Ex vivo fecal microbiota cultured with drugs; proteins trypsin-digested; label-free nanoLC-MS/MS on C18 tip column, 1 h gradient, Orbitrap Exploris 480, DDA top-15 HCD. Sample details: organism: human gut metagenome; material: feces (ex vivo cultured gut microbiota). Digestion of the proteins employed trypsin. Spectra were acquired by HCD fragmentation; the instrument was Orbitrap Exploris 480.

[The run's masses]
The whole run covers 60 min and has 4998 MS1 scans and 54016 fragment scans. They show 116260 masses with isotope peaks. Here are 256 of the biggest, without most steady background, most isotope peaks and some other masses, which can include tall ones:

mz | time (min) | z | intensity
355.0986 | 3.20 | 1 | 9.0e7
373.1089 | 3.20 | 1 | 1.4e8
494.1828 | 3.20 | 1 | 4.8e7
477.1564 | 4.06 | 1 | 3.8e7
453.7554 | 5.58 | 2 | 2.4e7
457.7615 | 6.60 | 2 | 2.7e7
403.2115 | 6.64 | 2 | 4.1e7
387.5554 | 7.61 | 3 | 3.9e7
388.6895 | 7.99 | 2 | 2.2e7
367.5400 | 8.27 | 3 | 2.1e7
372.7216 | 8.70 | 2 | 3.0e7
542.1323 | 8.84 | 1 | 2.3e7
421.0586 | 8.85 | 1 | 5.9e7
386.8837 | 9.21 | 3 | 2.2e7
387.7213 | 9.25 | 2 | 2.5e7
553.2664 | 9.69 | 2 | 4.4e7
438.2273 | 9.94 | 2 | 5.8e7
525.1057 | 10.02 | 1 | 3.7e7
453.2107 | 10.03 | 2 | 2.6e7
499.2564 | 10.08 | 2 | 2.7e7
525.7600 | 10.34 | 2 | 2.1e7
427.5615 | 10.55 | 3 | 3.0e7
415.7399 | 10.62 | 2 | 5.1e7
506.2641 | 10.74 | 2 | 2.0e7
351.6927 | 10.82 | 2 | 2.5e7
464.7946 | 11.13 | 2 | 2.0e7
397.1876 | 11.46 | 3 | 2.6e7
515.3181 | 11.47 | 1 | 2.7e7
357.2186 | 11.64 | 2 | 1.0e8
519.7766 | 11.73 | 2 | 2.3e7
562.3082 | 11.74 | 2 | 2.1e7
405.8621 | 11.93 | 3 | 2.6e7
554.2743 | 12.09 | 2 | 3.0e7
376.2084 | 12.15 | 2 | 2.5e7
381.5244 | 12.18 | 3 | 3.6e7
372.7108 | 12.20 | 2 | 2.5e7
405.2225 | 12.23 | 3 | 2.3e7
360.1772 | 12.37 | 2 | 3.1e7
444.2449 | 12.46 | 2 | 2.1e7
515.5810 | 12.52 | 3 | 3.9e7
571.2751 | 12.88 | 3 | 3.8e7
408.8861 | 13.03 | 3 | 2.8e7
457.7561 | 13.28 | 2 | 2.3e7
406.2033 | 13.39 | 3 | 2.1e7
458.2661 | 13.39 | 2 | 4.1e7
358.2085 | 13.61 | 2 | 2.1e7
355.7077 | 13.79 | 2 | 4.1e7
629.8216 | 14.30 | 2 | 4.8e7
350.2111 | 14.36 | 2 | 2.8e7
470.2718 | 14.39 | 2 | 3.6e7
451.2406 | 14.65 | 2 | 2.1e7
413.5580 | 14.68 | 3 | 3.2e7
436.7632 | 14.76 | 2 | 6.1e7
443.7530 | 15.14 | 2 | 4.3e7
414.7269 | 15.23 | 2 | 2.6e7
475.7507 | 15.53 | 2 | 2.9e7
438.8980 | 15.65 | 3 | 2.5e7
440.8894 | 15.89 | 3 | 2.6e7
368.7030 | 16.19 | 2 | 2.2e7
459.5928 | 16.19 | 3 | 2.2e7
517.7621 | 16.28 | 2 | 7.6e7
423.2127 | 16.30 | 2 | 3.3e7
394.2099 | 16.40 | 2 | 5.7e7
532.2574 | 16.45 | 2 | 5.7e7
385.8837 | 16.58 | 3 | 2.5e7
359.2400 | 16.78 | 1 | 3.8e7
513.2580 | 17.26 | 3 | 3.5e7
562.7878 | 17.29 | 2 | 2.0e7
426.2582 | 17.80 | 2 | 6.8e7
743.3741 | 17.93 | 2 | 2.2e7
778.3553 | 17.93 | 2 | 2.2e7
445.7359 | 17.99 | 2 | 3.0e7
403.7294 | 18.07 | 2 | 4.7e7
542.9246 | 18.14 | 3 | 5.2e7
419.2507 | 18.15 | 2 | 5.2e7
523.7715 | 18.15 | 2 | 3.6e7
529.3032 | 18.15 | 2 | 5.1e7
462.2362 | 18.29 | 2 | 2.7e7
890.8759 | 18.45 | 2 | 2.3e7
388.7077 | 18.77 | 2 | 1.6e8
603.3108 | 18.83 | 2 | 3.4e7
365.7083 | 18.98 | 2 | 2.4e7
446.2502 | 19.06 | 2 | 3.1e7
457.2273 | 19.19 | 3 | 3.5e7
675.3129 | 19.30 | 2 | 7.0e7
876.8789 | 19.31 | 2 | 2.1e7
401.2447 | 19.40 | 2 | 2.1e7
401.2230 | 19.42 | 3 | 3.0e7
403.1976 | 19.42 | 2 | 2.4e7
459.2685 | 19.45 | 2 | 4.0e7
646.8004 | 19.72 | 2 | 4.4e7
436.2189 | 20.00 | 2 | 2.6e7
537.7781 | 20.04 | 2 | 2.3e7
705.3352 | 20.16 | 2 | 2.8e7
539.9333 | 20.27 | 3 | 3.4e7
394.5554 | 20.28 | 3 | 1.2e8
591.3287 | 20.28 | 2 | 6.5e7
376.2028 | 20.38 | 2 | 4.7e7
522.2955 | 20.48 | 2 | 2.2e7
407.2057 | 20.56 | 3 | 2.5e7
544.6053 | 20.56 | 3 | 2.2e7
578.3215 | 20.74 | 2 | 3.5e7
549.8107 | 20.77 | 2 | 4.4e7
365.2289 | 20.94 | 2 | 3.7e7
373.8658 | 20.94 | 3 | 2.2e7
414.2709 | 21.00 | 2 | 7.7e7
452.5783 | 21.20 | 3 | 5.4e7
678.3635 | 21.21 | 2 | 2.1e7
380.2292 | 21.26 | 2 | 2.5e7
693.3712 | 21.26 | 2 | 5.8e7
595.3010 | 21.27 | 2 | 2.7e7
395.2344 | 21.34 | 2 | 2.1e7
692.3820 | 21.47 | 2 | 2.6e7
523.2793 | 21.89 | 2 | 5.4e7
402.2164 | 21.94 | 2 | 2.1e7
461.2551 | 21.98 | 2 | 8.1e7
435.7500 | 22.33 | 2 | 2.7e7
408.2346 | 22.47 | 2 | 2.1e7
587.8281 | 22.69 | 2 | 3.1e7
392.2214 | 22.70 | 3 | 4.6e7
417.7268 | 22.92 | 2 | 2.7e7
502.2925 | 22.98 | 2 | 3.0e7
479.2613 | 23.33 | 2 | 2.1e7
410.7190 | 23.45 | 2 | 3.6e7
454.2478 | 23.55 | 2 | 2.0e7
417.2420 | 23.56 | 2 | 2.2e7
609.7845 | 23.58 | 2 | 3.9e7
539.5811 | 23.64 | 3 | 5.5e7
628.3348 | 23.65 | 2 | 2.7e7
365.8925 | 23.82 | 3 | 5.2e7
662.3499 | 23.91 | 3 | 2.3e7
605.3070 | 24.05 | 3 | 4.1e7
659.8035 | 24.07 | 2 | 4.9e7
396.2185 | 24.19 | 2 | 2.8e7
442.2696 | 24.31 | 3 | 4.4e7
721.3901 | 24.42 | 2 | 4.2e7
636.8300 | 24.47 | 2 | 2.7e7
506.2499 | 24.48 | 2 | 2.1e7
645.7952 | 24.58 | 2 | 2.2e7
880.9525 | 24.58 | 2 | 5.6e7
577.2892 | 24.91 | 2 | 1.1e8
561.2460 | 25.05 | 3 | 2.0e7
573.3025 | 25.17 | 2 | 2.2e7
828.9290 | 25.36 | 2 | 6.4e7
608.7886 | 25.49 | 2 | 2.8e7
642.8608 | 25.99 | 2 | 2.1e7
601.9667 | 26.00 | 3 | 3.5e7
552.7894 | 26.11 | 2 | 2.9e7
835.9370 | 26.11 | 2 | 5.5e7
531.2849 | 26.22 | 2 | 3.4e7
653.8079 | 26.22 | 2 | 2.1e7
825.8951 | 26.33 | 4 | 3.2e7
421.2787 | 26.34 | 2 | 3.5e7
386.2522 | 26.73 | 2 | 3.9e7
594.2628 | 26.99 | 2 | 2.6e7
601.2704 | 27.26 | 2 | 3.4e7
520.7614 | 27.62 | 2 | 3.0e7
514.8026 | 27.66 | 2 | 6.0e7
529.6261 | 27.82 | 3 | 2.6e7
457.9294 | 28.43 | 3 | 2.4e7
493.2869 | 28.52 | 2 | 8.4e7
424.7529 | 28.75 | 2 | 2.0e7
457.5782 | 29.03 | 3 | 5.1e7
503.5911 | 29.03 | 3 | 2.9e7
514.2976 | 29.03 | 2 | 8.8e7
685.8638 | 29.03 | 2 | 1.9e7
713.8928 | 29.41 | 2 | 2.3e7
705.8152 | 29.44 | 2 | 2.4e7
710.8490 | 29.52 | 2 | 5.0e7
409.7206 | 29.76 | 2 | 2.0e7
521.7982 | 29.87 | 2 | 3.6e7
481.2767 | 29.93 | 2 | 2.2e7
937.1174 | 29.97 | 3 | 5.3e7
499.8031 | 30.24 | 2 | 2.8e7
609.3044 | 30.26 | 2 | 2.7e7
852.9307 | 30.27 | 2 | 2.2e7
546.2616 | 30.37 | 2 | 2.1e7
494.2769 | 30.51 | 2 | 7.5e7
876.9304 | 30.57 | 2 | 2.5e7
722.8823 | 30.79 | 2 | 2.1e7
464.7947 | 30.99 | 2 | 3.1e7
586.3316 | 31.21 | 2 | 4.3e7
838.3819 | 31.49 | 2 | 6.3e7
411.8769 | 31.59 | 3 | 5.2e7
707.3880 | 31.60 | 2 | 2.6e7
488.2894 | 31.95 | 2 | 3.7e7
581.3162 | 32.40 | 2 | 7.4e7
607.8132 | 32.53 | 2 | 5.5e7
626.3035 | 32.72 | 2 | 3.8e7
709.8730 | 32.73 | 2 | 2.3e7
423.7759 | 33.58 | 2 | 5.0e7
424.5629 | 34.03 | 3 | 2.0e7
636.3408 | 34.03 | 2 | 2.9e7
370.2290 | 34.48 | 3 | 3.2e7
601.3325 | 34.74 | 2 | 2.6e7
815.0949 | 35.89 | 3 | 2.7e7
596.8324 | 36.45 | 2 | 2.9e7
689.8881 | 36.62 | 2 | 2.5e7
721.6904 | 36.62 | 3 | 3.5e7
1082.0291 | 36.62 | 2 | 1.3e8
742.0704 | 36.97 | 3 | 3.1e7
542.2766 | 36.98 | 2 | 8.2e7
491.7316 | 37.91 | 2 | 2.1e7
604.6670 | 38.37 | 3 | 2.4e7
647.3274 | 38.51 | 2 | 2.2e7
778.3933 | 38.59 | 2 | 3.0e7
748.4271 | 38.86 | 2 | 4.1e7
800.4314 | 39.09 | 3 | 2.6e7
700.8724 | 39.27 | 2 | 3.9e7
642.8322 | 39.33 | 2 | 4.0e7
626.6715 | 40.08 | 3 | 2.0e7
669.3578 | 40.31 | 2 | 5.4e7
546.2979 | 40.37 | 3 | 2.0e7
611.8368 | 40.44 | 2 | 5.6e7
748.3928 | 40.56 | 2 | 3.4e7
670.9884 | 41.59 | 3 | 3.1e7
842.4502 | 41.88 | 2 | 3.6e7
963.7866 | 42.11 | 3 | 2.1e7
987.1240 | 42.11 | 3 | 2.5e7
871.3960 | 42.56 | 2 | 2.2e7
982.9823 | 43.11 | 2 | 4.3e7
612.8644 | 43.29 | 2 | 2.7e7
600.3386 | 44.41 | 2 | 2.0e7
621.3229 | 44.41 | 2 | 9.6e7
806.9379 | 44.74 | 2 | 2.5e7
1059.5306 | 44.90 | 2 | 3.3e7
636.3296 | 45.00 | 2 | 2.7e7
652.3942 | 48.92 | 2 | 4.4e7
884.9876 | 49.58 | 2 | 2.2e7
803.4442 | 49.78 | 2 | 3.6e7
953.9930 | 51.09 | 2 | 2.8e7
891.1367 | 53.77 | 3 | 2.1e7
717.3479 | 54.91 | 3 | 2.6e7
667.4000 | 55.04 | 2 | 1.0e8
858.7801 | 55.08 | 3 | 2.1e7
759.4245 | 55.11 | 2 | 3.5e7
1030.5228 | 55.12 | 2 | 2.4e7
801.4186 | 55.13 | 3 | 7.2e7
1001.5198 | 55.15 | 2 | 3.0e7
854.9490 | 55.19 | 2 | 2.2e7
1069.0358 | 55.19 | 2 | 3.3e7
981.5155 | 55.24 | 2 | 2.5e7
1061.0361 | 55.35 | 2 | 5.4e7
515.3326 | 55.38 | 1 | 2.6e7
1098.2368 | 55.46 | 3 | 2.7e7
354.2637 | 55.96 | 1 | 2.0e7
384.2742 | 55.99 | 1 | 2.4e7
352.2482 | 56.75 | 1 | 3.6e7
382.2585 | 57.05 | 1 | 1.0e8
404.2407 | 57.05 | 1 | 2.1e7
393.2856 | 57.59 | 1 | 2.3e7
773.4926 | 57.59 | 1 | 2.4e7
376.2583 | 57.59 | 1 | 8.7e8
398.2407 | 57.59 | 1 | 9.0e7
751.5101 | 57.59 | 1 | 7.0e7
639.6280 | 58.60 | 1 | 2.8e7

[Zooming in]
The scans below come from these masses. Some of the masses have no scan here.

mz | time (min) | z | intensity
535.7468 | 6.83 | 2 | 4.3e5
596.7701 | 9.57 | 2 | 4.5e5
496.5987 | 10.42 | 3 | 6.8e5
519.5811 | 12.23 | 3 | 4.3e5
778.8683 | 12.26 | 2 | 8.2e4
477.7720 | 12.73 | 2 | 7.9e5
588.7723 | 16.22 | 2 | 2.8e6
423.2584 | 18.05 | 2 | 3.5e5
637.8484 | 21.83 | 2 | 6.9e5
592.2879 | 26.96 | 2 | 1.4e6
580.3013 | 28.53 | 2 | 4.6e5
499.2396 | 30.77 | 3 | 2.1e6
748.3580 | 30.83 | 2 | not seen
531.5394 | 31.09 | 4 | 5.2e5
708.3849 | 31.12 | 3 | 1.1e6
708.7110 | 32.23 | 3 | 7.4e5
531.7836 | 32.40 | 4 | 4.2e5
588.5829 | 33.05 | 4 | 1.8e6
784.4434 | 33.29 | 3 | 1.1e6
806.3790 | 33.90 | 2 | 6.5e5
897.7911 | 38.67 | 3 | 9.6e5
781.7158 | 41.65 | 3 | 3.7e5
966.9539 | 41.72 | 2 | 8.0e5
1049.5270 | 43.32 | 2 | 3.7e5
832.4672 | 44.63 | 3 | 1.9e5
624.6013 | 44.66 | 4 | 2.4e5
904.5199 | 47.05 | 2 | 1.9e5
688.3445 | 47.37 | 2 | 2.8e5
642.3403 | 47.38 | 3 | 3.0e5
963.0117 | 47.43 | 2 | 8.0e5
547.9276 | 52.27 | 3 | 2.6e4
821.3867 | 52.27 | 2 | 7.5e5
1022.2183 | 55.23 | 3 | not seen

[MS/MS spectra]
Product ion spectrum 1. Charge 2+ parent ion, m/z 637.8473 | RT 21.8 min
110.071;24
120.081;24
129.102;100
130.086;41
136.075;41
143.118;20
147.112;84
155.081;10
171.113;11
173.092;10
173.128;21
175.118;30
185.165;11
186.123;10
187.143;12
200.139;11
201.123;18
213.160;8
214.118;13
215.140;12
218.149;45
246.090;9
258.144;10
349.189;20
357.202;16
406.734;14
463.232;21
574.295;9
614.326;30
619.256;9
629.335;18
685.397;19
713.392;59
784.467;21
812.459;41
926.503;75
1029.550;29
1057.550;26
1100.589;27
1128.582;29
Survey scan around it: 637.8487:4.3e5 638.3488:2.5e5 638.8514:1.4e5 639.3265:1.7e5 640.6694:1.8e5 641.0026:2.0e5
Leading candidate: RLTENVVNMAK
Probability correct: 0.95
Ion assignments:
- 129.102: y_1-H2O
- 147.112: y_1
- 926.503: b_8
- 713.392: b_6
- 218.149: y_2
- 812.459: b_7
- 130.086: y_1-NH3
- 614.326: b_5
- 1029.550: a_9
- 1128.582: b_10
- 1100.589: a_10
- 1057.550: b_9
- 784.467: a_7
- 463.232: y_4
- 349.189: y_3
- 685.397: a_6
- 629.335: precursor-NH3 2+
- 201.123: y_2-NH3
- 357.202: b_6 2+
- 406.734: b_7 2+
- 214.118: int. NV
- 215.140: int. LT
- 187.143: int. LT-CO
- 200.139: y_2-H2O
- 186.123: int. NV-CO
- 246.090: int. NM

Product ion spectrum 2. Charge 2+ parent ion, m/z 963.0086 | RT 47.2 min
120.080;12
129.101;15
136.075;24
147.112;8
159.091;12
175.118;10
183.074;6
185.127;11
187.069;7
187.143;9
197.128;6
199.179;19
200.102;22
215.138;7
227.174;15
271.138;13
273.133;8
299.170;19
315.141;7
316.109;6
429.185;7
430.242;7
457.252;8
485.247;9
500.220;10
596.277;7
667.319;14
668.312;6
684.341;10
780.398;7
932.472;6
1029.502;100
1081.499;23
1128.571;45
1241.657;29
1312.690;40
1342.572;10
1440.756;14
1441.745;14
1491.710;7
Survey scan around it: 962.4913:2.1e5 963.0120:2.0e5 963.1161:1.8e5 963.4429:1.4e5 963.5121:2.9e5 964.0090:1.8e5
Leading candidate: IANWQAIVPTTWNASPR
Probability correct: 0.99
Ion assignments:
- 1029.502: y_9
- 1128.571: y_10
- 1312.690: y_12
- 1241.657: y_11
- 200.102: int. QA
- 299.170: b_3
- 667.319: b_6-NH3
- 1440.756: y_13
- 159.091: W immonium
- 185.127: b_2
- 175.118: y_1
- 500.220: int. ANWQ
- 684.341: b_6
- 485.247: b_4
- 457.252: a_4
- 315.141: int. WQ
- 429.185: int. NWQ
- 780.398: b_7-NH3
- 596.277: b_5-NH3
- 430.242: y_4
- 197.128: int. VP

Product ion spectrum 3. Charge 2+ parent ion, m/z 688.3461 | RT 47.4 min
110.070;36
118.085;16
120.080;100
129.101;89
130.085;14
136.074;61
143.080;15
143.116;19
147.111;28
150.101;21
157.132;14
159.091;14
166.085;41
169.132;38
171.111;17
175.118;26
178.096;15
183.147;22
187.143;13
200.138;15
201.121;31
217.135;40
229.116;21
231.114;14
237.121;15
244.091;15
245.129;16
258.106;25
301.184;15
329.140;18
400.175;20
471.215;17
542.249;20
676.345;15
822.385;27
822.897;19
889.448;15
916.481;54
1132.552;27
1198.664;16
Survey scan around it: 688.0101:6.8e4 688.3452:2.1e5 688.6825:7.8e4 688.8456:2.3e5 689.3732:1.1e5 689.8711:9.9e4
Leading candidate: AADAAAAIGEGLQAF
Probability correct: 0.99
Ion assignments:
- 120.080: F immonium
- 166.085: y_1
- 258.106: b_3
- 542.249: b_7
- 400.175: b_5
- 329.140: b_4
- 471.215: b_6
- 237.121: y_2
- 143.080: b_2
- 244.091: int. GEG

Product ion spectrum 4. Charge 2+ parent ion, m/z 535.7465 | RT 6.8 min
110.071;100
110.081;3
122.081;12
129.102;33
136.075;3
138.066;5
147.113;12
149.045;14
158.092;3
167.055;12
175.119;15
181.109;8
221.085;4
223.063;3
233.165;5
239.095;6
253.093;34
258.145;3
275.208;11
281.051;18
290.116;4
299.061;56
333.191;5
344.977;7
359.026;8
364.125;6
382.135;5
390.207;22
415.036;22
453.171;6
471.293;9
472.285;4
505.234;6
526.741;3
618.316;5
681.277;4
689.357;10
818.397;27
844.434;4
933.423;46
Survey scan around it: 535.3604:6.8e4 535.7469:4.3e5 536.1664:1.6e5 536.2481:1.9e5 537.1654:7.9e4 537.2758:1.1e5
Leading candidate: HDEALDSQR
Probability correct: 0.99
Ion assignments:
- 110.071: H immonium
- 933.423: y_8
- 253.093: b_2
- 818.397: y_7
- 390.207: y_3
- 175.119: y_1
- 689.357: y_6
- 505.234: y_4
- 453.171: b_4
- 364.125: b_3-H2O
- 382.135: b_3
- 618.316: y_5
- 681.277: b_6
- 526.741: precursor-H2O 2+
- 158.092: y_1-NH3

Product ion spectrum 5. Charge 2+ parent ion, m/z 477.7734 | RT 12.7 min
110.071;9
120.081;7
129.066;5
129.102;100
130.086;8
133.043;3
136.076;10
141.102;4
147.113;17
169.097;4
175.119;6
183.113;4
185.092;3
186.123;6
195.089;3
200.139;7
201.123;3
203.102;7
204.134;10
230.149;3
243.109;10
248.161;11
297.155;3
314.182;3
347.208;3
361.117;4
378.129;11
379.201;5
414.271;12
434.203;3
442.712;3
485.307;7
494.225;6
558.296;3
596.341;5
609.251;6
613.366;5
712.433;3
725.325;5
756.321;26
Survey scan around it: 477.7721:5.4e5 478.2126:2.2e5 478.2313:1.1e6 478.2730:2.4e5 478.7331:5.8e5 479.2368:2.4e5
Leading candidate: AGNVQAPIGK
Probability correct: 0.99
Ion assignments:
- 129.102: y_1-H2O
- 147.113: y_1
- 414.271: y_4
- 243.109: b_3
- 204.134: y_2
- 130.086: y_1-NH3
- 485.307: y_5
- 186.123: y_2-H2O
- 596.341: y_6-NH3
- 129.066: b_2
- 613.366: y_6
- 297.155: int. QAP
- 712.433: y_7

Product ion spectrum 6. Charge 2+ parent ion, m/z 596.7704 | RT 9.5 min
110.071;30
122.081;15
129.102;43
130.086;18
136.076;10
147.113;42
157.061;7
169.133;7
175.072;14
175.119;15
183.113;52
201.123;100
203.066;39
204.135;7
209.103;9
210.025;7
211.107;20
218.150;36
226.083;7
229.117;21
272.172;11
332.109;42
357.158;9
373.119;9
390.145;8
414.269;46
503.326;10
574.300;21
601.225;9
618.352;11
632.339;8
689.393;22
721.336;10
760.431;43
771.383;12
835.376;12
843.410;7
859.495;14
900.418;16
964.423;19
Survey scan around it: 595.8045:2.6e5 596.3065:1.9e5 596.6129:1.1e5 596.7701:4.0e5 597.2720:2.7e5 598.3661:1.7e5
Leading candidate: EVENM[+15.9949]C[+57.0215]PVAK
Probability correct: 0.99
Ion assignments:
- 201.123: a_2
- 414.269: y_4
- 129.102: y_1-H2O
- 147.113: y_1
- 218.150: y_2
- 229.117: b_2
- 574.300: y_5
- 211.107: b_2-H2O
- 964.423: y_8
- 130.086: y_1-NH3
- 900.418: y_8-CH4SO
- 835.376: y_7
- 771.383: y_7-CH4SO
- 721.336: y_6
- 357.158: int. C[+57.0215]PV
- 601.225: b_5-H2O

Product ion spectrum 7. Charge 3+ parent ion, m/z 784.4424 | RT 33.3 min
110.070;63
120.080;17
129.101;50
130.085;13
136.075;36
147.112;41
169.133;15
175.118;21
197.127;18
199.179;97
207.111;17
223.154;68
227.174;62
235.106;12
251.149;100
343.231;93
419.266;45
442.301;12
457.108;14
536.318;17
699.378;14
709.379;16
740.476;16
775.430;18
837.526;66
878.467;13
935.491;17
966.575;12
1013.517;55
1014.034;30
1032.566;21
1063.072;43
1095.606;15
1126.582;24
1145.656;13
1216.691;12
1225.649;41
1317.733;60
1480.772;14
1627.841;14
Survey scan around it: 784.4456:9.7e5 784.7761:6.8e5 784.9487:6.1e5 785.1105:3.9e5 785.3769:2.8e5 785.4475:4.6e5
Leading candidate: IIVGVNKFQQEEEPPKNLLR
Probability correct: 0.99
Ion assignments:
- 199.179: a_2
- 837.526: y_7
- 227.174: b_2
- 419.266: y_7 2+
- 1063.072: y_18 2+
- 1032.566: b_18 2+
- 175.118: y_1
- 120.080: F immonium
- 935.491: y_15 2+
- 740.476: y_6
- 1095.606: y_9
- 1627.841: y_13
- 1480.772: y_12
- 878.467: y_14 2+
- 966.575: y_8
Looks chimeric with: HLTALYGEQIVPVK [z=2] - y_1 147.112, b_2 251.149, y_3 343.231, y_4 442.301, b_5 536.318, b_6 699.378, b_10 1126.582, y_10 1145.656, y_11 1216.691, b_11 1225.649, y_12 1317.733

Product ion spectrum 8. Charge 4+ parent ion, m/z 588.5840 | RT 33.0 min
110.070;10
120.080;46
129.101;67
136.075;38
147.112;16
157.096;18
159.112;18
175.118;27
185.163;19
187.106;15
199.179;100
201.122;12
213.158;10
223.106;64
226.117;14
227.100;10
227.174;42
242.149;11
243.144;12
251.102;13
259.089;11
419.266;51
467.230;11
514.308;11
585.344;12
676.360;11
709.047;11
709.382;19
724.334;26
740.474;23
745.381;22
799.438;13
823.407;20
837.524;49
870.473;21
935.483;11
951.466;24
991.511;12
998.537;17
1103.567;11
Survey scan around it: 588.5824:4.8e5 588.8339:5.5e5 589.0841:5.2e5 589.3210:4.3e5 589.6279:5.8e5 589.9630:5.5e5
The same neutral mass as scan 7, at another charge and at about the same time. Recurring here: that scan's b_2, y_1, y_6, y_7, y_7 2+ and y_15 2+.
Leading candidate: IIVGVNKFQQEEEPPKNLLR
Probability correct: 0.90
Ion assignments:
- 199.179: a_2
- 419.266: y_7 2+
- 837.524: y_7
- 120.080: F immonium
- 227.174: b_2
- 175.118: y_1
- 740.474: y_6
- 709.382: y_18 3+ isotope
- 935.483: y_15 2+
- 709.047: y_18 3+

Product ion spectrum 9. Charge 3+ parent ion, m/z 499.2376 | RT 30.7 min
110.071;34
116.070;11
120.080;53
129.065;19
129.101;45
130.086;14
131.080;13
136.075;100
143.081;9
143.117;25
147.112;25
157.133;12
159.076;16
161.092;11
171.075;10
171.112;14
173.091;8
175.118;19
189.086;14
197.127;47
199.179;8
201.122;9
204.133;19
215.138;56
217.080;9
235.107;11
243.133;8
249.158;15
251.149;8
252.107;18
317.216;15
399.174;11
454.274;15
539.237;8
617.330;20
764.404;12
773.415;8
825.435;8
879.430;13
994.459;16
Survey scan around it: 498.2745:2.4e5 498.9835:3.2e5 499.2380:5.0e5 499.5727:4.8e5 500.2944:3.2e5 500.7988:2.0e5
Leading candidate: EIASTDDFYHLGK
Probability correct: 0.99
Ion assignments:
- 136.075: Y immonium
- 215.138: a_2
- 120.080: F immonium
- 129.101: y_1-H2O
- 110.071: H immonium
- 147.112: y_1
- 143.117: int. LG-CO
- 617.330: y_5
- 204.133: y_2
- 994.459: y_8
- 159.076: int. AS
- 454.274: y_4
- 317.216: y_3
- 130.086: y_1-NH3
- 171.112: int. LG
- 189.086: int. ST
- 131.080: int. AS-CO
- 879.430: y_7
- 764.404: y_6
- 161.092: int. ST-CO
- 171.075: int. ST-H2O
- 217.080: int. TD
- 243.133: b_2
- 251.149: int. HL

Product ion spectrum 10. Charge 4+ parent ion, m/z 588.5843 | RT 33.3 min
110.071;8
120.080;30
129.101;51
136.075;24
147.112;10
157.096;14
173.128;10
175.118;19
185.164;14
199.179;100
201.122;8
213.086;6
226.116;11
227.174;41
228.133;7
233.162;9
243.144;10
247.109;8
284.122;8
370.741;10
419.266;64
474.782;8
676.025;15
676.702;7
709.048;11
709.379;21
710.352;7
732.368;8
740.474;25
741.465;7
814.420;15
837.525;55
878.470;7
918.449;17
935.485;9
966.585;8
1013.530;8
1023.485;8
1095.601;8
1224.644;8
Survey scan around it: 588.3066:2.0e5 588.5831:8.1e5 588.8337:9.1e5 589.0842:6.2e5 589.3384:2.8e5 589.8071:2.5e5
The same precursor as scan 8 and at about the same time. Shared peaks include that scan's b_2, y_1, y_6, y_7, y_7 2+, y_15 2+ and y_18 3+.
Leading candidate: IIVGVNKFQQEEEPPKNLLR
Probability correct: 0.99
Ion assignments:
- 199.179: a_2
- 419.266: y_7 2+
- 837.525: y_7
- 129.101: int. VG-CO
- 227.174: b_2
- 120.080: F immonium
- 740.474: y_6
- 709.379: y_18 3+ isotope
- 175.118: y_1
- 676.025: y_17 3+
- 814.420: y_13 2+
- 157.096: int. VG
- 709.048: y_18 3+
- 370.741: y_6 2+
- 243.144: int. NK
- 935.485: y_15 2+
- 732.368: y_12-NH3 2+
- 1013.530: y_17 2+
- 1095.601: y_9
- 1224.644: y_10
- 474.782: y_8-H2O 2+
- 878.470: y_14 2+
- 228.133: int. NL

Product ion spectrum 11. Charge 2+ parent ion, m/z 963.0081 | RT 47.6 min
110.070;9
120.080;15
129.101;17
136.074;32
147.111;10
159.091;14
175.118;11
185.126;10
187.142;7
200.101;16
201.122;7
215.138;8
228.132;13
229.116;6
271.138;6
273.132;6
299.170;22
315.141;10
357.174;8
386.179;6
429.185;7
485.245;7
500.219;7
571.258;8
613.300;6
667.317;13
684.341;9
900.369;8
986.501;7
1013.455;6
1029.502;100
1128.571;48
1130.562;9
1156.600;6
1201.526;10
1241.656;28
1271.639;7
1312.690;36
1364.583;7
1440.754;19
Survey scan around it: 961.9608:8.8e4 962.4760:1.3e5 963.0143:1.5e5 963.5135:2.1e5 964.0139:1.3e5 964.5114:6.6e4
The same precursor as scan 2 and at about the same time. Shared peaks include scan 2's b_4, b_6, y_1, y_9, y_10, y_11, y_12 and y_13.
Leading candidate: IANWQAIVPTTWNASPR
Probability correct: 0.99
Ion assignments:
- 1029.502: y_9
- 1128.571: y_10
- 1312.690: y_12
- 1241.656: y_11
- 299.170: b_3
- 1440.754: y_13
- 200.101: int. QA
- 159.091: W immonium
- 667.317: b_6-NH3
- 175.118: y_1
- 185.126: b_2
- 315.141: int. WQ
- 684.341: b_6
- 500.219: int. ANWQ
- 485.245: b_4
- 429.185: int. NWQ
- 613.300: b_5
- 386.179: int. WQA

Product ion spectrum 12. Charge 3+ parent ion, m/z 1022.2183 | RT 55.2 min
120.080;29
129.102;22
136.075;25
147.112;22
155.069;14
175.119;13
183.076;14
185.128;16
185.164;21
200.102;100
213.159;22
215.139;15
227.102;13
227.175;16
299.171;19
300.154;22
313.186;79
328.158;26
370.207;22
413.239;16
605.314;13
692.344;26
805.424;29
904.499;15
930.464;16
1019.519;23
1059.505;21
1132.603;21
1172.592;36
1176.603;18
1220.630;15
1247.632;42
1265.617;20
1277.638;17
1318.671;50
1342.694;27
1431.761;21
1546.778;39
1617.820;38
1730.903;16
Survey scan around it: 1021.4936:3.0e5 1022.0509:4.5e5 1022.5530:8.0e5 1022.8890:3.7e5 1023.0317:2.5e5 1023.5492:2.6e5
Leading candidate: ALNALAPALPELLGGSADLTGSNLTNWTGVK
Probability correct: 0.60
Not ruled out: none of these 0.40
Ion assignments:
- 1247.632: y_25-NH3 2+
- 805.424: y_7
- 147.112: y_1
- 129.102: y_1-H2O
- 370.207: b_4
- 1431.761: y_29-H2O 2+
- 299.171: b_3
- 1176.603: y_11
- 1277.638: y_12
- 185.128: b_2

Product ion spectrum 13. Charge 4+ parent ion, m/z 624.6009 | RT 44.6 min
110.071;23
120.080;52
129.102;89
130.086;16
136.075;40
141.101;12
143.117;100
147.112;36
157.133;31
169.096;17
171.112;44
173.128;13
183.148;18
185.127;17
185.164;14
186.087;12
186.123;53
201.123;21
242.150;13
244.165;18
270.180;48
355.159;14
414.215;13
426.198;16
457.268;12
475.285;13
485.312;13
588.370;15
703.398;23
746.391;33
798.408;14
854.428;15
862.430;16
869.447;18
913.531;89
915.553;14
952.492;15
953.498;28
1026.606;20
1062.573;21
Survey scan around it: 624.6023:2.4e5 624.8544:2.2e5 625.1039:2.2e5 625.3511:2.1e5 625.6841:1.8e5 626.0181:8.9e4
Leading candidate: GIIYHVDATQSVGKLPIDLSQLK
Probability correct: 0.90
Ion assignments:
- 143.117: a_2
- 129.102: y_1-H2O
- 913.531: y_8
- 186.123: int. GK
- 171.112: b_2
- 136.075: Y immonium
- 147.112: y_1
- 703.398: y_6
- 110.071: H immonium
- 201.123: int. LS
- 1026.606: y_9
- 869.447: b_8
- 130.086: y_1-NH3
- 952.492: b_9-H2O
- 588.370: y_5
- 798.408: b_7
- 475.285: y_4
- 173.128: int. LS-CO
- 414.215: int. IYH
- 242.150: int. QL
- 457.268: y_8 2+

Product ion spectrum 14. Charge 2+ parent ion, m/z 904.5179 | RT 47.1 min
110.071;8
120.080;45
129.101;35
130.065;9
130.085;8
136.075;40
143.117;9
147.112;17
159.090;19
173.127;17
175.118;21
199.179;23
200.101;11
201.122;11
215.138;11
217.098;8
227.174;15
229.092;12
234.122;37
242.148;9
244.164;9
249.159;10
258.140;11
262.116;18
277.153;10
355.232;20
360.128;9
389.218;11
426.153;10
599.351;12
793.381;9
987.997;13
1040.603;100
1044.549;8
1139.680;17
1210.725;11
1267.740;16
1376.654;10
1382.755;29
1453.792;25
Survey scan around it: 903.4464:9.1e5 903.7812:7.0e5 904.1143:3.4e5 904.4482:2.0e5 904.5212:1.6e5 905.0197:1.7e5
Leading candidate: IIQAN[+0.9840]GAVPSGVLIALDR
Probability correct: 0.90
Ion assignments:
- 1040.603: y_10
- 1382.755: y_14
- 1453.792: y_15
- 199.179: a_2
- 175.118: y_1
- 355.232: b_3
- 1139.680: y_11
- 1267.740: y_13
- 227.174: b_2

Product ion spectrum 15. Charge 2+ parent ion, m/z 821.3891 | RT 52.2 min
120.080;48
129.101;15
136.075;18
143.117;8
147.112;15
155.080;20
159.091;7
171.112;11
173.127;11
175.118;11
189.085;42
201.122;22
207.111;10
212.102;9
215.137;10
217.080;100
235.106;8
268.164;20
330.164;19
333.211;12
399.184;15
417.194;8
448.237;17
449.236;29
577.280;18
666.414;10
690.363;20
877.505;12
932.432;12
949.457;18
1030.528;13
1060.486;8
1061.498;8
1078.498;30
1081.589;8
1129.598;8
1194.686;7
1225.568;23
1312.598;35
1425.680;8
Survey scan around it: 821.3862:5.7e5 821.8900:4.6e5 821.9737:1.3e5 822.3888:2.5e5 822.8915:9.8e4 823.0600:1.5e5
Leading candidate: SELSFEQMLEDSVK
Probability correct: 0.99
Ion assignments:
- 217.080: b_2
- 120.080: F immonium
- 189.085: a_2
- 1312.598: y_11
- 1078.498: y_9
- 1225.568: y_10
- 201.122: int. LS
- 690.363: y_6
- 330.164: b_3
- 949.457: y_8
- 577.280: y_5
- 448.237: y_4
- 147.112: y_1
- 129.101: y_1-H2O
- 399.184: b_4-H2O
- 932.432: y_8-NH3
- 333.211: y_3
- 173.127: int. LS-CO
- 207.111: int. SF-CO
- 235.106: int. SF
- 1061.498: y_9-H2O isotope
- 1060.486: y_9-H2O
- 1425.680: y_12
- 417.194: b_4

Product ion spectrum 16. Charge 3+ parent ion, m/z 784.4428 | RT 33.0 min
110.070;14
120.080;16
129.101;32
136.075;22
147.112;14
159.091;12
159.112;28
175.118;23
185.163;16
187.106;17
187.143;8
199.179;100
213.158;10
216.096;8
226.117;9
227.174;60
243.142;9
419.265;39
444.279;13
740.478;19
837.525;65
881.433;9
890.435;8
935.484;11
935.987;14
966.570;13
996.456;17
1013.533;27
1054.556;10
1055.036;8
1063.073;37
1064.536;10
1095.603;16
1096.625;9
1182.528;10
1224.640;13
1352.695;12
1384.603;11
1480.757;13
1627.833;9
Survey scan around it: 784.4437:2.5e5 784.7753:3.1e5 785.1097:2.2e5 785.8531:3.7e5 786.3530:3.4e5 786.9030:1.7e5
The same neutral mass as scan 8, in a different charge state and at about the same time. Recurring here: scan 8's b_2, y_1, y_6, y_7, y_7 2+ and y_15 2+.
Leading candidate: IIVGVNKFQQEEEPPKNLLR
Probability correct: 0.99
Ion assignments:
- 199.179: a_2
- 837.525: y_7
- 227.174: b_2
- 419.265: y_7 2+
- 1063.073: y_18 2+
- 1013.533: y_17 2+
- 175.118: y_1
- 740.478: y_6
- 1095.603: y_9
- 120.080: F immonium
- 185.163: int. IV-CO
- 935.987: y_15 2+ isotope
- 1224.640: y_10
- 966.570: y_8
- 1480.757: y_12
- 1352.695: y_11
- 935.484: y_15 2+
- 213.158: int. IV
- 1054.556: y_18-NH3 2+
- 243.142: int. NK
- 1627.833: y_13

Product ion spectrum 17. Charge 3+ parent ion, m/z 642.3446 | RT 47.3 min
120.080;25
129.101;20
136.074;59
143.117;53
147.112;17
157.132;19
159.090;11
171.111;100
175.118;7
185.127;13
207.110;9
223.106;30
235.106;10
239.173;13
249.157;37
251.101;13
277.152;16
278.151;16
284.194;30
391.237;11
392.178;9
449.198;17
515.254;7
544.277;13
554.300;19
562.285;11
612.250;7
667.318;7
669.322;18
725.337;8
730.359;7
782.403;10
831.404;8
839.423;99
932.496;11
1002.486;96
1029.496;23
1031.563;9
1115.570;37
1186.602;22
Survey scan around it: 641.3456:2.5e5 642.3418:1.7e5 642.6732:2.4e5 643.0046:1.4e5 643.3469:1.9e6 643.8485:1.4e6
The same neutral mass as scan 2, in a different charge state and at about the same time. Recurring here: that scan's b_2, y_1 and y_9.
Leading candidate: IANWQAIVPTTWNASPR
Probability correct: 0.90
Ion assignments:
- 1029.496: y_9
- 157.132: a_2
- 185.127: b_2
- 544.277: y_5
- 159.090: W immonium
- 207.110: y_4-NH3 2+
- 831.404: y_7
- 730.359: y_6
- 175.118: y_1
- 515.254: y_9 2+
- 667.318: b_6-NH3

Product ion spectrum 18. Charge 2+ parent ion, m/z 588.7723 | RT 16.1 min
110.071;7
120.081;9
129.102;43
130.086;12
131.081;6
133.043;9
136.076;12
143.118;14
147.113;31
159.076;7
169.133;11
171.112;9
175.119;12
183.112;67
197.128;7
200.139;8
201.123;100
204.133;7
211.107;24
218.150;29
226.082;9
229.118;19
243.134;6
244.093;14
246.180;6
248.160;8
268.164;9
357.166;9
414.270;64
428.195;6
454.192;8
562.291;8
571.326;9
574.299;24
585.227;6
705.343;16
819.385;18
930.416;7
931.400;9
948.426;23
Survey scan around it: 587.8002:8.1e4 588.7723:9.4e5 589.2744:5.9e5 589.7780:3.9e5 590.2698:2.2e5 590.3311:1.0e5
Compared with scan 6, the neutral mass is about 16.00 Da lighter. The peaks in common include scan 6's b_2, y_1, y_2, y_4 and y_5. Shifted by that mass: scan 6's y_6 to 705.343, y_7 to 819.385, y_8 to 948.426.
Leading candidate: EVENMC[+57.0215]PVAK
Probability correct: 0.99
Ion assignments:
- 201.123: a_2
- 414.270: y_4
- 129.102: y_1-H2O
- 147.113: y_1
- 218.150: y_2
- 574.299: y_5
- 211.107: b_2-H2O
- 948.426: y_8
- 229.118: b_2
- 819.385: y_7
- 705.343: y_6
- 143.118: int. VA-CO
- 244.093: int. EN
- 130.086: y_1-NH3
- 169.133: int. PV-CO
- 133.043: C(cam) immonium
- 171.112: int. VA
- 268.164: int. PVA
- 931.400: y_8-NH3
- 226.082: int. EN-H2O
- 200.139: y_2-H2O
- 454.192: b_4-H2O
- 197.128: int. PV
- 930.416: y_8-H2O
- 585.227: b_5-H2O
- 428.195: int. C[+57.0215]PVA

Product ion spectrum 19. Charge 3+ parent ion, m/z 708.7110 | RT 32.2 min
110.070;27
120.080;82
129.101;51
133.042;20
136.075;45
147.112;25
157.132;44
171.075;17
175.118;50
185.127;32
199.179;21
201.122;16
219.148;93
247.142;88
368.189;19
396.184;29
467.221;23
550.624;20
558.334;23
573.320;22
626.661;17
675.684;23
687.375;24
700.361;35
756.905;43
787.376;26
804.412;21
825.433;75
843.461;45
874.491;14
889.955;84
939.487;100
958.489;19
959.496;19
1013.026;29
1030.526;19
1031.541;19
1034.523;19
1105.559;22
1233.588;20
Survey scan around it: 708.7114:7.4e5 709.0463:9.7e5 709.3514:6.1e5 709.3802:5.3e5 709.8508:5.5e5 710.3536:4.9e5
Leading candidate: VFVEHIIRGDN[+0.9840]GVEGVQVR
Probability correct: 0.99
Ion assignments:
- 939.487: y_17 2+
- 219.148: a_2
- 247.142: b_2
- 889.955: y_16 2+
- 120.080: F immonium
- 825.433: y_15 2+
- 175.118: y_1
- 843.461: y_8
- 756.905: y_14 2+
- 700.361: y_13 2+
- 1013.026: y_18 2+
- 110.070: H immonium
- 687.375: y_6
- 675.684: y_18 3+
- 558.334: y_5
- 959.496: y_9 isotope
- 958.489: y_9
- 626.661: y_17 3+

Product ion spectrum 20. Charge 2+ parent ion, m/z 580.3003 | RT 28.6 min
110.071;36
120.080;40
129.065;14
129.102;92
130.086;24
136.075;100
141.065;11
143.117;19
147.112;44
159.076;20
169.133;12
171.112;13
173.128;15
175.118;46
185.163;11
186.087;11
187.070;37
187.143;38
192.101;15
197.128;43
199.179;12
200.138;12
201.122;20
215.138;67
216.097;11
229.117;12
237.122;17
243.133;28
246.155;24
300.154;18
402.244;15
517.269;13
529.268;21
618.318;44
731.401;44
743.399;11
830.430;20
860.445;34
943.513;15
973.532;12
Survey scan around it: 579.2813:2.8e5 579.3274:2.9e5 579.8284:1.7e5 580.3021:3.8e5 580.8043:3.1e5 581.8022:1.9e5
Leading candidate: GELEITDLNR
Probability correct: 0.75
Not ruled out: GELEITDINR 0.25
The sequence fits with Ile and with Leu.
Ion assignments under the best match:
- 175.118: y_1
- 618.318: y_5
- 731.401: y_6
- 187.070: b_2
- 860.445: y_7
- 159.076: a_2
- 300.154: b_3
- 402.244: y_3
- 517.269: y_4
- 973.532: y_8

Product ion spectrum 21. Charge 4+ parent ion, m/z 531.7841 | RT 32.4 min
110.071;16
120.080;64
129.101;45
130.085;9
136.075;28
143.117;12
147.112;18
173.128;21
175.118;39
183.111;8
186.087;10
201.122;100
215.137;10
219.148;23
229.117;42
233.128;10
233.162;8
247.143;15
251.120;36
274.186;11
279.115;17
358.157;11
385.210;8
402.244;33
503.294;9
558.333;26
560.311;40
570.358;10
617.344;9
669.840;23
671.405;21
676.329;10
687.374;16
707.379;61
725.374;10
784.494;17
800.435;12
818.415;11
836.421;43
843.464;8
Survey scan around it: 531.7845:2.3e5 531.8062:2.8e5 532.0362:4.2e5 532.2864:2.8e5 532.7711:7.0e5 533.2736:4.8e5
The same neutral mass as scan 19, at another charge and at about the same time. Recurring here: that scan's b_2, y_1, y_5, y_6 and y_8.
Leading candidate: VFVEHIIRGDN[+0.9840]GVEGVQVR
Probability correct: 0.80
Not ruled out: none of these 0.20
Ion assignments:
- 120.080: F immonium
- 707.379: b_6-H2O
- 175.118: y_1
- 402.244: y_3
- 558.333: y_5
- 219.148: a_2
- 669.840: b_12 2+
- 110.071: H immonium
- 687.374: y_6
- 247.143: b_2
- 274.186: y_2
- 385.210: y_7-NH3 2+
- 843.464: y_8

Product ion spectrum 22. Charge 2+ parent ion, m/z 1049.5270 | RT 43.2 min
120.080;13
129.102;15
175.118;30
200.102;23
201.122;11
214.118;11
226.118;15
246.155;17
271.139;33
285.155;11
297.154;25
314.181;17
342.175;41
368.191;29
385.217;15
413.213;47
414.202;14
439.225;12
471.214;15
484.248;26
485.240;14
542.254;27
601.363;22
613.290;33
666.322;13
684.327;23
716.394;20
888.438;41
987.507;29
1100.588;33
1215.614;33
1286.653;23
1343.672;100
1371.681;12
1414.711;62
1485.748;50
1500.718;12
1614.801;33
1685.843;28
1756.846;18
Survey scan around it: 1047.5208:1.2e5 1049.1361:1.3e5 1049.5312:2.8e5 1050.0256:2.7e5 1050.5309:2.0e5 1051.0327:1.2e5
Leading candidate: GAAAAAAEAAGADIVGDDELIAR
Probability correct: 0.99
Ion assignments:
- 1343.672: y_13
- 1414.711: y_14
- 1485.748: y_15
- 413.213: b_6
- 342.175: b_5
- 888.438: y_8
- 1215.614: y_11
- 1100.588: y_10
- 613.290: b_8
- 1614.801: y_16
- 271.139: b_4
- 175.118: y_1
- 987.507: y_9
- 484.248: b_7
- 1286.653: y_12
- 684.327: b_9
- 200.102: b_3
- 601.363: y_5
- 716.394: y_6
- 314.181: a_5
- 246.155: y_2
- 385.217: a_6
- 666.322: b_9-H2O
- 285.155: int. AAAA
- 214.118: int. AAA

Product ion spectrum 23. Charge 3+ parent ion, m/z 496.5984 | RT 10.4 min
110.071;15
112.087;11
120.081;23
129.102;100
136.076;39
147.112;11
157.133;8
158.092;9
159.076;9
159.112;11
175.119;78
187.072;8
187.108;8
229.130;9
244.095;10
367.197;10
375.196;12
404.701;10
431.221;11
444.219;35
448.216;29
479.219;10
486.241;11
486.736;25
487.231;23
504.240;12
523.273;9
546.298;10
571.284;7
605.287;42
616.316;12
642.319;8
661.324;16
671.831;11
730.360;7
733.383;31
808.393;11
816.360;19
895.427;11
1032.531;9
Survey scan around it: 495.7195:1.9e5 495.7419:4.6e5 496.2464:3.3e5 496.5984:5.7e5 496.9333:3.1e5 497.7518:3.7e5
Leading candidate: KQAQDAIKTEAER
Probability correct: 0.99
Ion assignments:
- 175.119: y_1
- 605.287: y_5
- 733.383: y_6
- 120.081: b_2-H2O 2+
- 504.240: y_4
- 375.196: y_3
- 616.316: y_11 2+
- 112.087: R-NH3 immonium
- 671.831: y_12-NH3 2+
- 367.197: y_6 2+
- 1032.531: y_9
- 158.092: y_1-NH3
- 642.319: b_6
- 571.284: b_5

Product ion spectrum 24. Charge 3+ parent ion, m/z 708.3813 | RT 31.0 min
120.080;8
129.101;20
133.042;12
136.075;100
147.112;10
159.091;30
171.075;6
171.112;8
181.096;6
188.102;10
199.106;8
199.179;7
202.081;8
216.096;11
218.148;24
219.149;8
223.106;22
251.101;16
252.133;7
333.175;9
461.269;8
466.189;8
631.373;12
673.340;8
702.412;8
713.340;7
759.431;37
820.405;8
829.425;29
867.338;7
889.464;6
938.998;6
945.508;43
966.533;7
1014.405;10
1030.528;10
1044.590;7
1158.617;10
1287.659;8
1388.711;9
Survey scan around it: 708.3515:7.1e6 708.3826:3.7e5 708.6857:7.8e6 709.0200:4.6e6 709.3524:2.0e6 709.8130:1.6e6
Leading candidate: VFVEHIIRGDNGVEGVQVR
Probability correct: 0.60
Not ruled out: none of these 0.40
Ion assignments:
- 219.149: a_2
- 120.080: F immonium
- 889.464: y_16 2+
- 938.998: y_17 2+
Looks chimeric with: YSNTPTATENVWGAGLKDAK [z=3] - y_1 147.112, y_2 218.148, b_2 251.101, y_3 333.175, y_4 461.269, y_6 631.373, y_7 702.412, y_8 759.431, y_10 1044.590, y_13 1388.711

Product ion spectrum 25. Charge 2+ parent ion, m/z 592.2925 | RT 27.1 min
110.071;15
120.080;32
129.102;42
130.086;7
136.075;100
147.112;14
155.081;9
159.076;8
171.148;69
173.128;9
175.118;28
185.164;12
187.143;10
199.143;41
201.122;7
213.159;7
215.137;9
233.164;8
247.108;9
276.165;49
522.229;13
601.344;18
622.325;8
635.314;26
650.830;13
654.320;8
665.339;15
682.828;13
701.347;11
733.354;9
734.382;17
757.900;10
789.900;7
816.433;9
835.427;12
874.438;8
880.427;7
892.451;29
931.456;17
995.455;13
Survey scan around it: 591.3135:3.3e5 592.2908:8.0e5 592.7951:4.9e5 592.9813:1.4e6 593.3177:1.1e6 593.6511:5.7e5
Leading candidate: GAYGTVIMDTR
Probability correct: 0.99
Ion assignments:
- 136.075: Y immonium
- 276.165: y_2
- 892.451: y_8
- 175.118: y_1
- 635.314: y_5
- 734.382: y_6
- 522.229: y_4
- 835.427: y_7
- 874.438: y_8-H2O

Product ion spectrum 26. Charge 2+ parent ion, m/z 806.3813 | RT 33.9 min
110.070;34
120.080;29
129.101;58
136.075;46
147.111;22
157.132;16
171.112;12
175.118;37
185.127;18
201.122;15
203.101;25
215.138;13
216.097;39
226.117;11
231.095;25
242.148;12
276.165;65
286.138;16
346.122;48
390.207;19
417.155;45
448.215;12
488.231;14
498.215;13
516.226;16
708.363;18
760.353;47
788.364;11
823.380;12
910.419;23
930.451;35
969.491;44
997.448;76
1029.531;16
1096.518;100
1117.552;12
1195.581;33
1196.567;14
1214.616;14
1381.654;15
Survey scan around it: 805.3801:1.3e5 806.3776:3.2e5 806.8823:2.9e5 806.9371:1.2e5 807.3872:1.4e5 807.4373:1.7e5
Leading candidate: TEDAVVSSDFLGDTR
Probability correct: 0.99
Ion assignments:
- 1096.518: y_10
- 997.448: y_9
- 276.165: y_2
- 346.122: b_3
- 417.155: b_4
- 175.118: y_1
- 1195.581: y_11
- 120.080: F immonium
- 231.095: b_2
- 203.101: a_2
- 910.419: y_8
- 708.363: y_6
- 516.226: b_5
- 286.138: int. DAV
- 1381.654: y_13
- 488.231: a_5
- 498.215: b_5-H2O
- 171.112: int. AV
- 448.215: y_4
- 823.380: y_7

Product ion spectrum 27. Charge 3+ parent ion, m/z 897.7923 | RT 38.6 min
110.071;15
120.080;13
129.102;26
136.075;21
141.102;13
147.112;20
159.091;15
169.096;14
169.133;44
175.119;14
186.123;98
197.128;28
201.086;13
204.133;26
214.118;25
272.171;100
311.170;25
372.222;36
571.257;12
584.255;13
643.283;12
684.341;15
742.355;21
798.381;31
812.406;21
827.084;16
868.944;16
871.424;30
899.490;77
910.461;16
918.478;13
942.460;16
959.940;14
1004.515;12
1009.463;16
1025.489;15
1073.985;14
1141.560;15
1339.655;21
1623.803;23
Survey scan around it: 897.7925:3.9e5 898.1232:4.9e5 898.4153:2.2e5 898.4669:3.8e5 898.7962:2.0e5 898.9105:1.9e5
Leading candidate: NVPVNC[+57.0215]TAVIGQVSNIDHENVNLGK
Probability correct: 0.99
Ion assignments:
- 186.123: a_2
- 204.133: y_2
- 129.102: y_1-H2O
- 311.170: b_3
- 214.118: b_2
- 1623.803: y_15
- 812.406: y_15 2+
- 1339.655: y_12
- 147.112: y_1
- 910.461: y_8
- 868.944: y_16 2+
- 110.071: H immonium
- 1025.489: y_9
- 1141.560: y_21 2+
- 918.478: y_17 2+
- 1004.515: y_19 2+
- 643.283: int. PVNC[+57.0215]TA

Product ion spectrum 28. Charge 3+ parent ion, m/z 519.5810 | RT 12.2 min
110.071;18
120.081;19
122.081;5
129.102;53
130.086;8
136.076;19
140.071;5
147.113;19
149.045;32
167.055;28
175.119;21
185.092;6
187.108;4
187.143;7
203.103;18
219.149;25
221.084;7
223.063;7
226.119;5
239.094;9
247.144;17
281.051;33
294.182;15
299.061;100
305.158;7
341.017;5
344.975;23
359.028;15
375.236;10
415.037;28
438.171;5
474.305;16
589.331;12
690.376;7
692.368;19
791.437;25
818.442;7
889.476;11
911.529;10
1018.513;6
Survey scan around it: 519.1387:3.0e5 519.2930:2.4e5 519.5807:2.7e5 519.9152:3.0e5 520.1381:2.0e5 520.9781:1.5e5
Leading candidate: TEGNHEAGATDVTVR
Probability correct: 0.99
Ion assignments:
- 175.119: y_1
- 110.071: H immonium
- 203.103: a_2
- 474.305: y_4
- 589.331: y_5
- 889.476: y_9
- 375.236: y_3
- 818.442: y_8
- 690.376: y_6
- 1018.513: y_10

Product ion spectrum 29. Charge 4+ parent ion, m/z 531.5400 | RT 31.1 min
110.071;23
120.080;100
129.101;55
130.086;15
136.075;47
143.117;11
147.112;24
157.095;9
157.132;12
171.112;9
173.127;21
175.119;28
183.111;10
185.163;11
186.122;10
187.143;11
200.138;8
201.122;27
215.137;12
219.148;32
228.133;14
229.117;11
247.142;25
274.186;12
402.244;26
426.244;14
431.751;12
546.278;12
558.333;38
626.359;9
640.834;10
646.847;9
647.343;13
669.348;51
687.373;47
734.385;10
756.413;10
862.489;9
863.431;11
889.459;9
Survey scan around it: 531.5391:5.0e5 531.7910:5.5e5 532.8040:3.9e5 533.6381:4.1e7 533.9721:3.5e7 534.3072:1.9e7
Compared with scan 19, this peptide measures about 0.98 Da lighter. Shared peaks include scan 19's b_2, y_1, y_5 and y_6. Shifted by that mass, divided by the ion's charge: that scan's y_14 2+ to 756.413, y_16 2+ to 889.459.
Leading candidate: VFVEHIIRGDNGVEGVQVR
Probability correct: 0.99
Ion assignments:
- 120.080: F immonium
- 129.101: int. GV-CO
- 669.348: b_12 2+
- 687.373: y_6
- 558.333: y_5
- 219.148: a_2
- 175.119: y_1
- 201.122: int. VE-CO
- 402.244: y_3
- 247.142: b_2
- 110.071: H immonium
- 228.133: int. VQ
- 274.186: y_2
- 229.117: int. VE
- 756.413: y_14 2+
- 640.834: b_11 2+
- 889.459: y_16 2+
- 157.095: int. GV
- 200.138: int. VQ-CO

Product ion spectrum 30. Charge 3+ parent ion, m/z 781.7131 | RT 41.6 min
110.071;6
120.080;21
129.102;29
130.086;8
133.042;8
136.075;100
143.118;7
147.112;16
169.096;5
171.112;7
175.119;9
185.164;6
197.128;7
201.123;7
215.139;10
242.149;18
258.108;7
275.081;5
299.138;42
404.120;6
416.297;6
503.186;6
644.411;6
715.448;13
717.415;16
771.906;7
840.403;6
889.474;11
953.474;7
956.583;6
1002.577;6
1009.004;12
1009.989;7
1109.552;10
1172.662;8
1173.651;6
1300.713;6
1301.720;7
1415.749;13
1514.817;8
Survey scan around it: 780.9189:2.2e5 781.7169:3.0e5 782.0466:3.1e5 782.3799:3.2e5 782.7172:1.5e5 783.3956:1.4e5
Leading candidate: YYGGC[+57.0215]EVVDQSEQIAIDRLK
Probability correct: 0.99
Ion assignments:
- 136.075: Y immonium
- 299.138: a_2
- 129.102: y_1-H2O
- 242.149: int. QI
- 147.112: y_1
- 715.448: y_6
- 1415.749: y_12
- 1009.004: y_18 2+
- 1172.662: y_10
- 1514.817: y_13
- 133.042: C(cam) immonium
- 130.086: y_1-NH3
- 258.108: int. EQ
- 1301.720: y_11 isotope
- 1300.713: y_11
- 404.120: int. GGC[+57.0215]E
- 956.583: y_8
- 644.411: y_5
- 416.297: y_3
- 275.081: int. GGC[+57.0215]

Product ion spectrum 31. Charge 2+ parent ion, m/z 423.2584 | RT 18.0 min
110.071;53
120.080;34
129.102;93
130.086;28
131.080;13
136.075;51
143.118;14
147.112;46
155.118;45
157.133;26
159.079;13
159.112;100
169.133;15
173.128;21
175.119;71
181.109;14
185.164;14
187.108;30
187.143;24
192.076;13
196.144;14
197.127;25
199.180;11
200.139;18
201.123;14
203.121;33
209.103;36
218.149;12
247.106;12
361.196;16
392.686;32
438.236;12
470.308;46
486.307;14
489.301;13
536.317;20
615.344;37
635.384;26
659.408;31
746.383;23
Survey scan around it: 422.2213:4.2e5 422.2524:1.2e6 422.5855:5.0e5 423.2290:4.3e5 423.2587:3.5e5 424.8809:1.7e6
Leading candidate: no reliable match

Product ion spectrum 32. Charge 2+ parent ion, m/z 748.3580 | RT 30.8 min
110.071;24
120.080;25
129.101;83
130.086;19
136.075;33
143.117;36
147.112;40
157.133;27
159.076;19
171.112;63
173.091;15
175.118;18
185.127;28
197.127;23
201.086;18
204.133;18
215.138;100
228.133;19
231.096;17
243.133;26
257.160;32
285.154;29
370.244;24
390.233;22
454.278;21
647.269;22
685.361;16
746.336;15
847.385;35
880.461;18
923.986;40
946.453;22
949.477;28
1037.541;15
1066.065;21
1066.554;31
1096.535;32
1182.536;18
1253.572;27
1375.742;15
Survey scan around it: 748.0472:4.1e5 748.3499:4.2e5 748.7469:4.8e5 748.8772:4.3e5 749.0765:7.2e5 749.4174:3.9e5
Same neutral mass as scan 9, at another charge and at about the same time. The peaks in common include scan 9's b_2, y_1, y_2 and y_4.
Leading candidate: EIASTDDFYHLGK
Probability correct: 0.75
Not ruled out: none of these 0.25
Ion assignments:
- 215.138: a_2
- 129.101: y_1-H2O
- 147.112: y_1
- 136.075: Y immonium
- 1253.572: y_11
- 243.133: b_2
- 120.080: F immonium
- 110.071: H immonium
- 454.278: y_4
- 130.086: y_1-NH3
- 204.133: y_2
- 1182.536: y_10

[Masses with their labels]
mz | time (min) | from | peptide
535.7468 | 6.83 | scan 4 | HDEALDSQR
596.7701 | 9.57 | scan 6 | EVENM[+15.9949]C[+57.0215]PVAK
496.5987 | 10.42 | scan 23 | KQAQDAIKTEAER
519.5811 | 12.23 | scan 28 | TEGNHEAGATDVTVR
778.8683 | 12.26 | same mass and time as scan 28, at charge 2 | TEGNHEAGATDVTVR
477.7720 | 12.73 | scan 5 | AGNVQAPIGK
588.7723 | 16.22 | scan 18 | EVENMC[+57.0215]PVAK
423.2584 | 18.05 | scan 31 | unknown
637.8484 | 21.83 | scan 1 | RLTENVVNMAK
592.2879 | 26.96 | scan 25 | GAYGTVIMDTR
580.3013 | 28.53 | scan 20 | GELEITDLNR (I or L uncertain)
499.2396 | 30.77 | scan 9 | EIASTDDFYHLGK
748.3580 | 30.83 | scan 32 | EIASTDDFYHLGK (uncertain)
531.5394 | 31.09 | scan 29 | VFVEHIIRGDNGVEGVQVR
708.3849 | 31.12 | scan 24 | VFVEHIIRGDNGVEGVQVR (uncertain)
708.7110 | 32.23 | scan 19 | VFVEHIIRGDN[+0.9840]GVEGVQVR
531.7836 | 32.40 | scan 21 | VFVEHIIRGDN[+0.9840]GVEGVQVR (uncertain)
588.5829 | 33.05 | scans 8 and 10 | IIVGVNKFQQEEEPPKNLLR
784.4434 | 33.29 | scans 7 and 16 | IIVGVNKFQQEEEPPKNLLR
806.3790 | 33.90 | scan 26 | TEDAVVSSDFLGDTR
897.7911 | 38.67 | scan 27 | NVPVNC[+57.0215]TAVIGQVSNIDHENVNLGK
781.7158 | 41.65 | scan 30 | YYGGC[+57.0215]EVVDQSEQIAIDRLK
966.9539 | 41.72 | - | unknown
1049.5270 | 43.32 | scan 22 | GAAAAAAEAAGADIVGDDELIAR
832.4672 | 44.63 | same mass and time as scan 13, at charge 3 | GIIYHVDATQSVGKLPIDLSQLK
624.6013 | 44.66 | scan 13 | GIIYHVDATQSVGKLPIDLSQLK
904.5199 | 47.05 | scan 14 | IIQAN[+0.9840]GAVPSGVLIALDR
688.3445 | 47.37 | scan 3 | AADAAAAIGEGLQAF
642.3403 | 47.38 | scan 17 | IANWQAIVPTTWNASPR
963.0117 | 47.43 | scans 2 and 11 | IANWQAIVPTTWNASPR
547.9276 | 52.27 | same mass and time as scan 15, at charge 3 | SELSFEQMLEDSVK
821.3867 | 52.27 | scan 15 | SELSFEQMLEDSVK
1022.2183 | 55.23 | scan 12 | ALNALAPALPELLGGSADLTGSNLTNWTGVK (uncertain)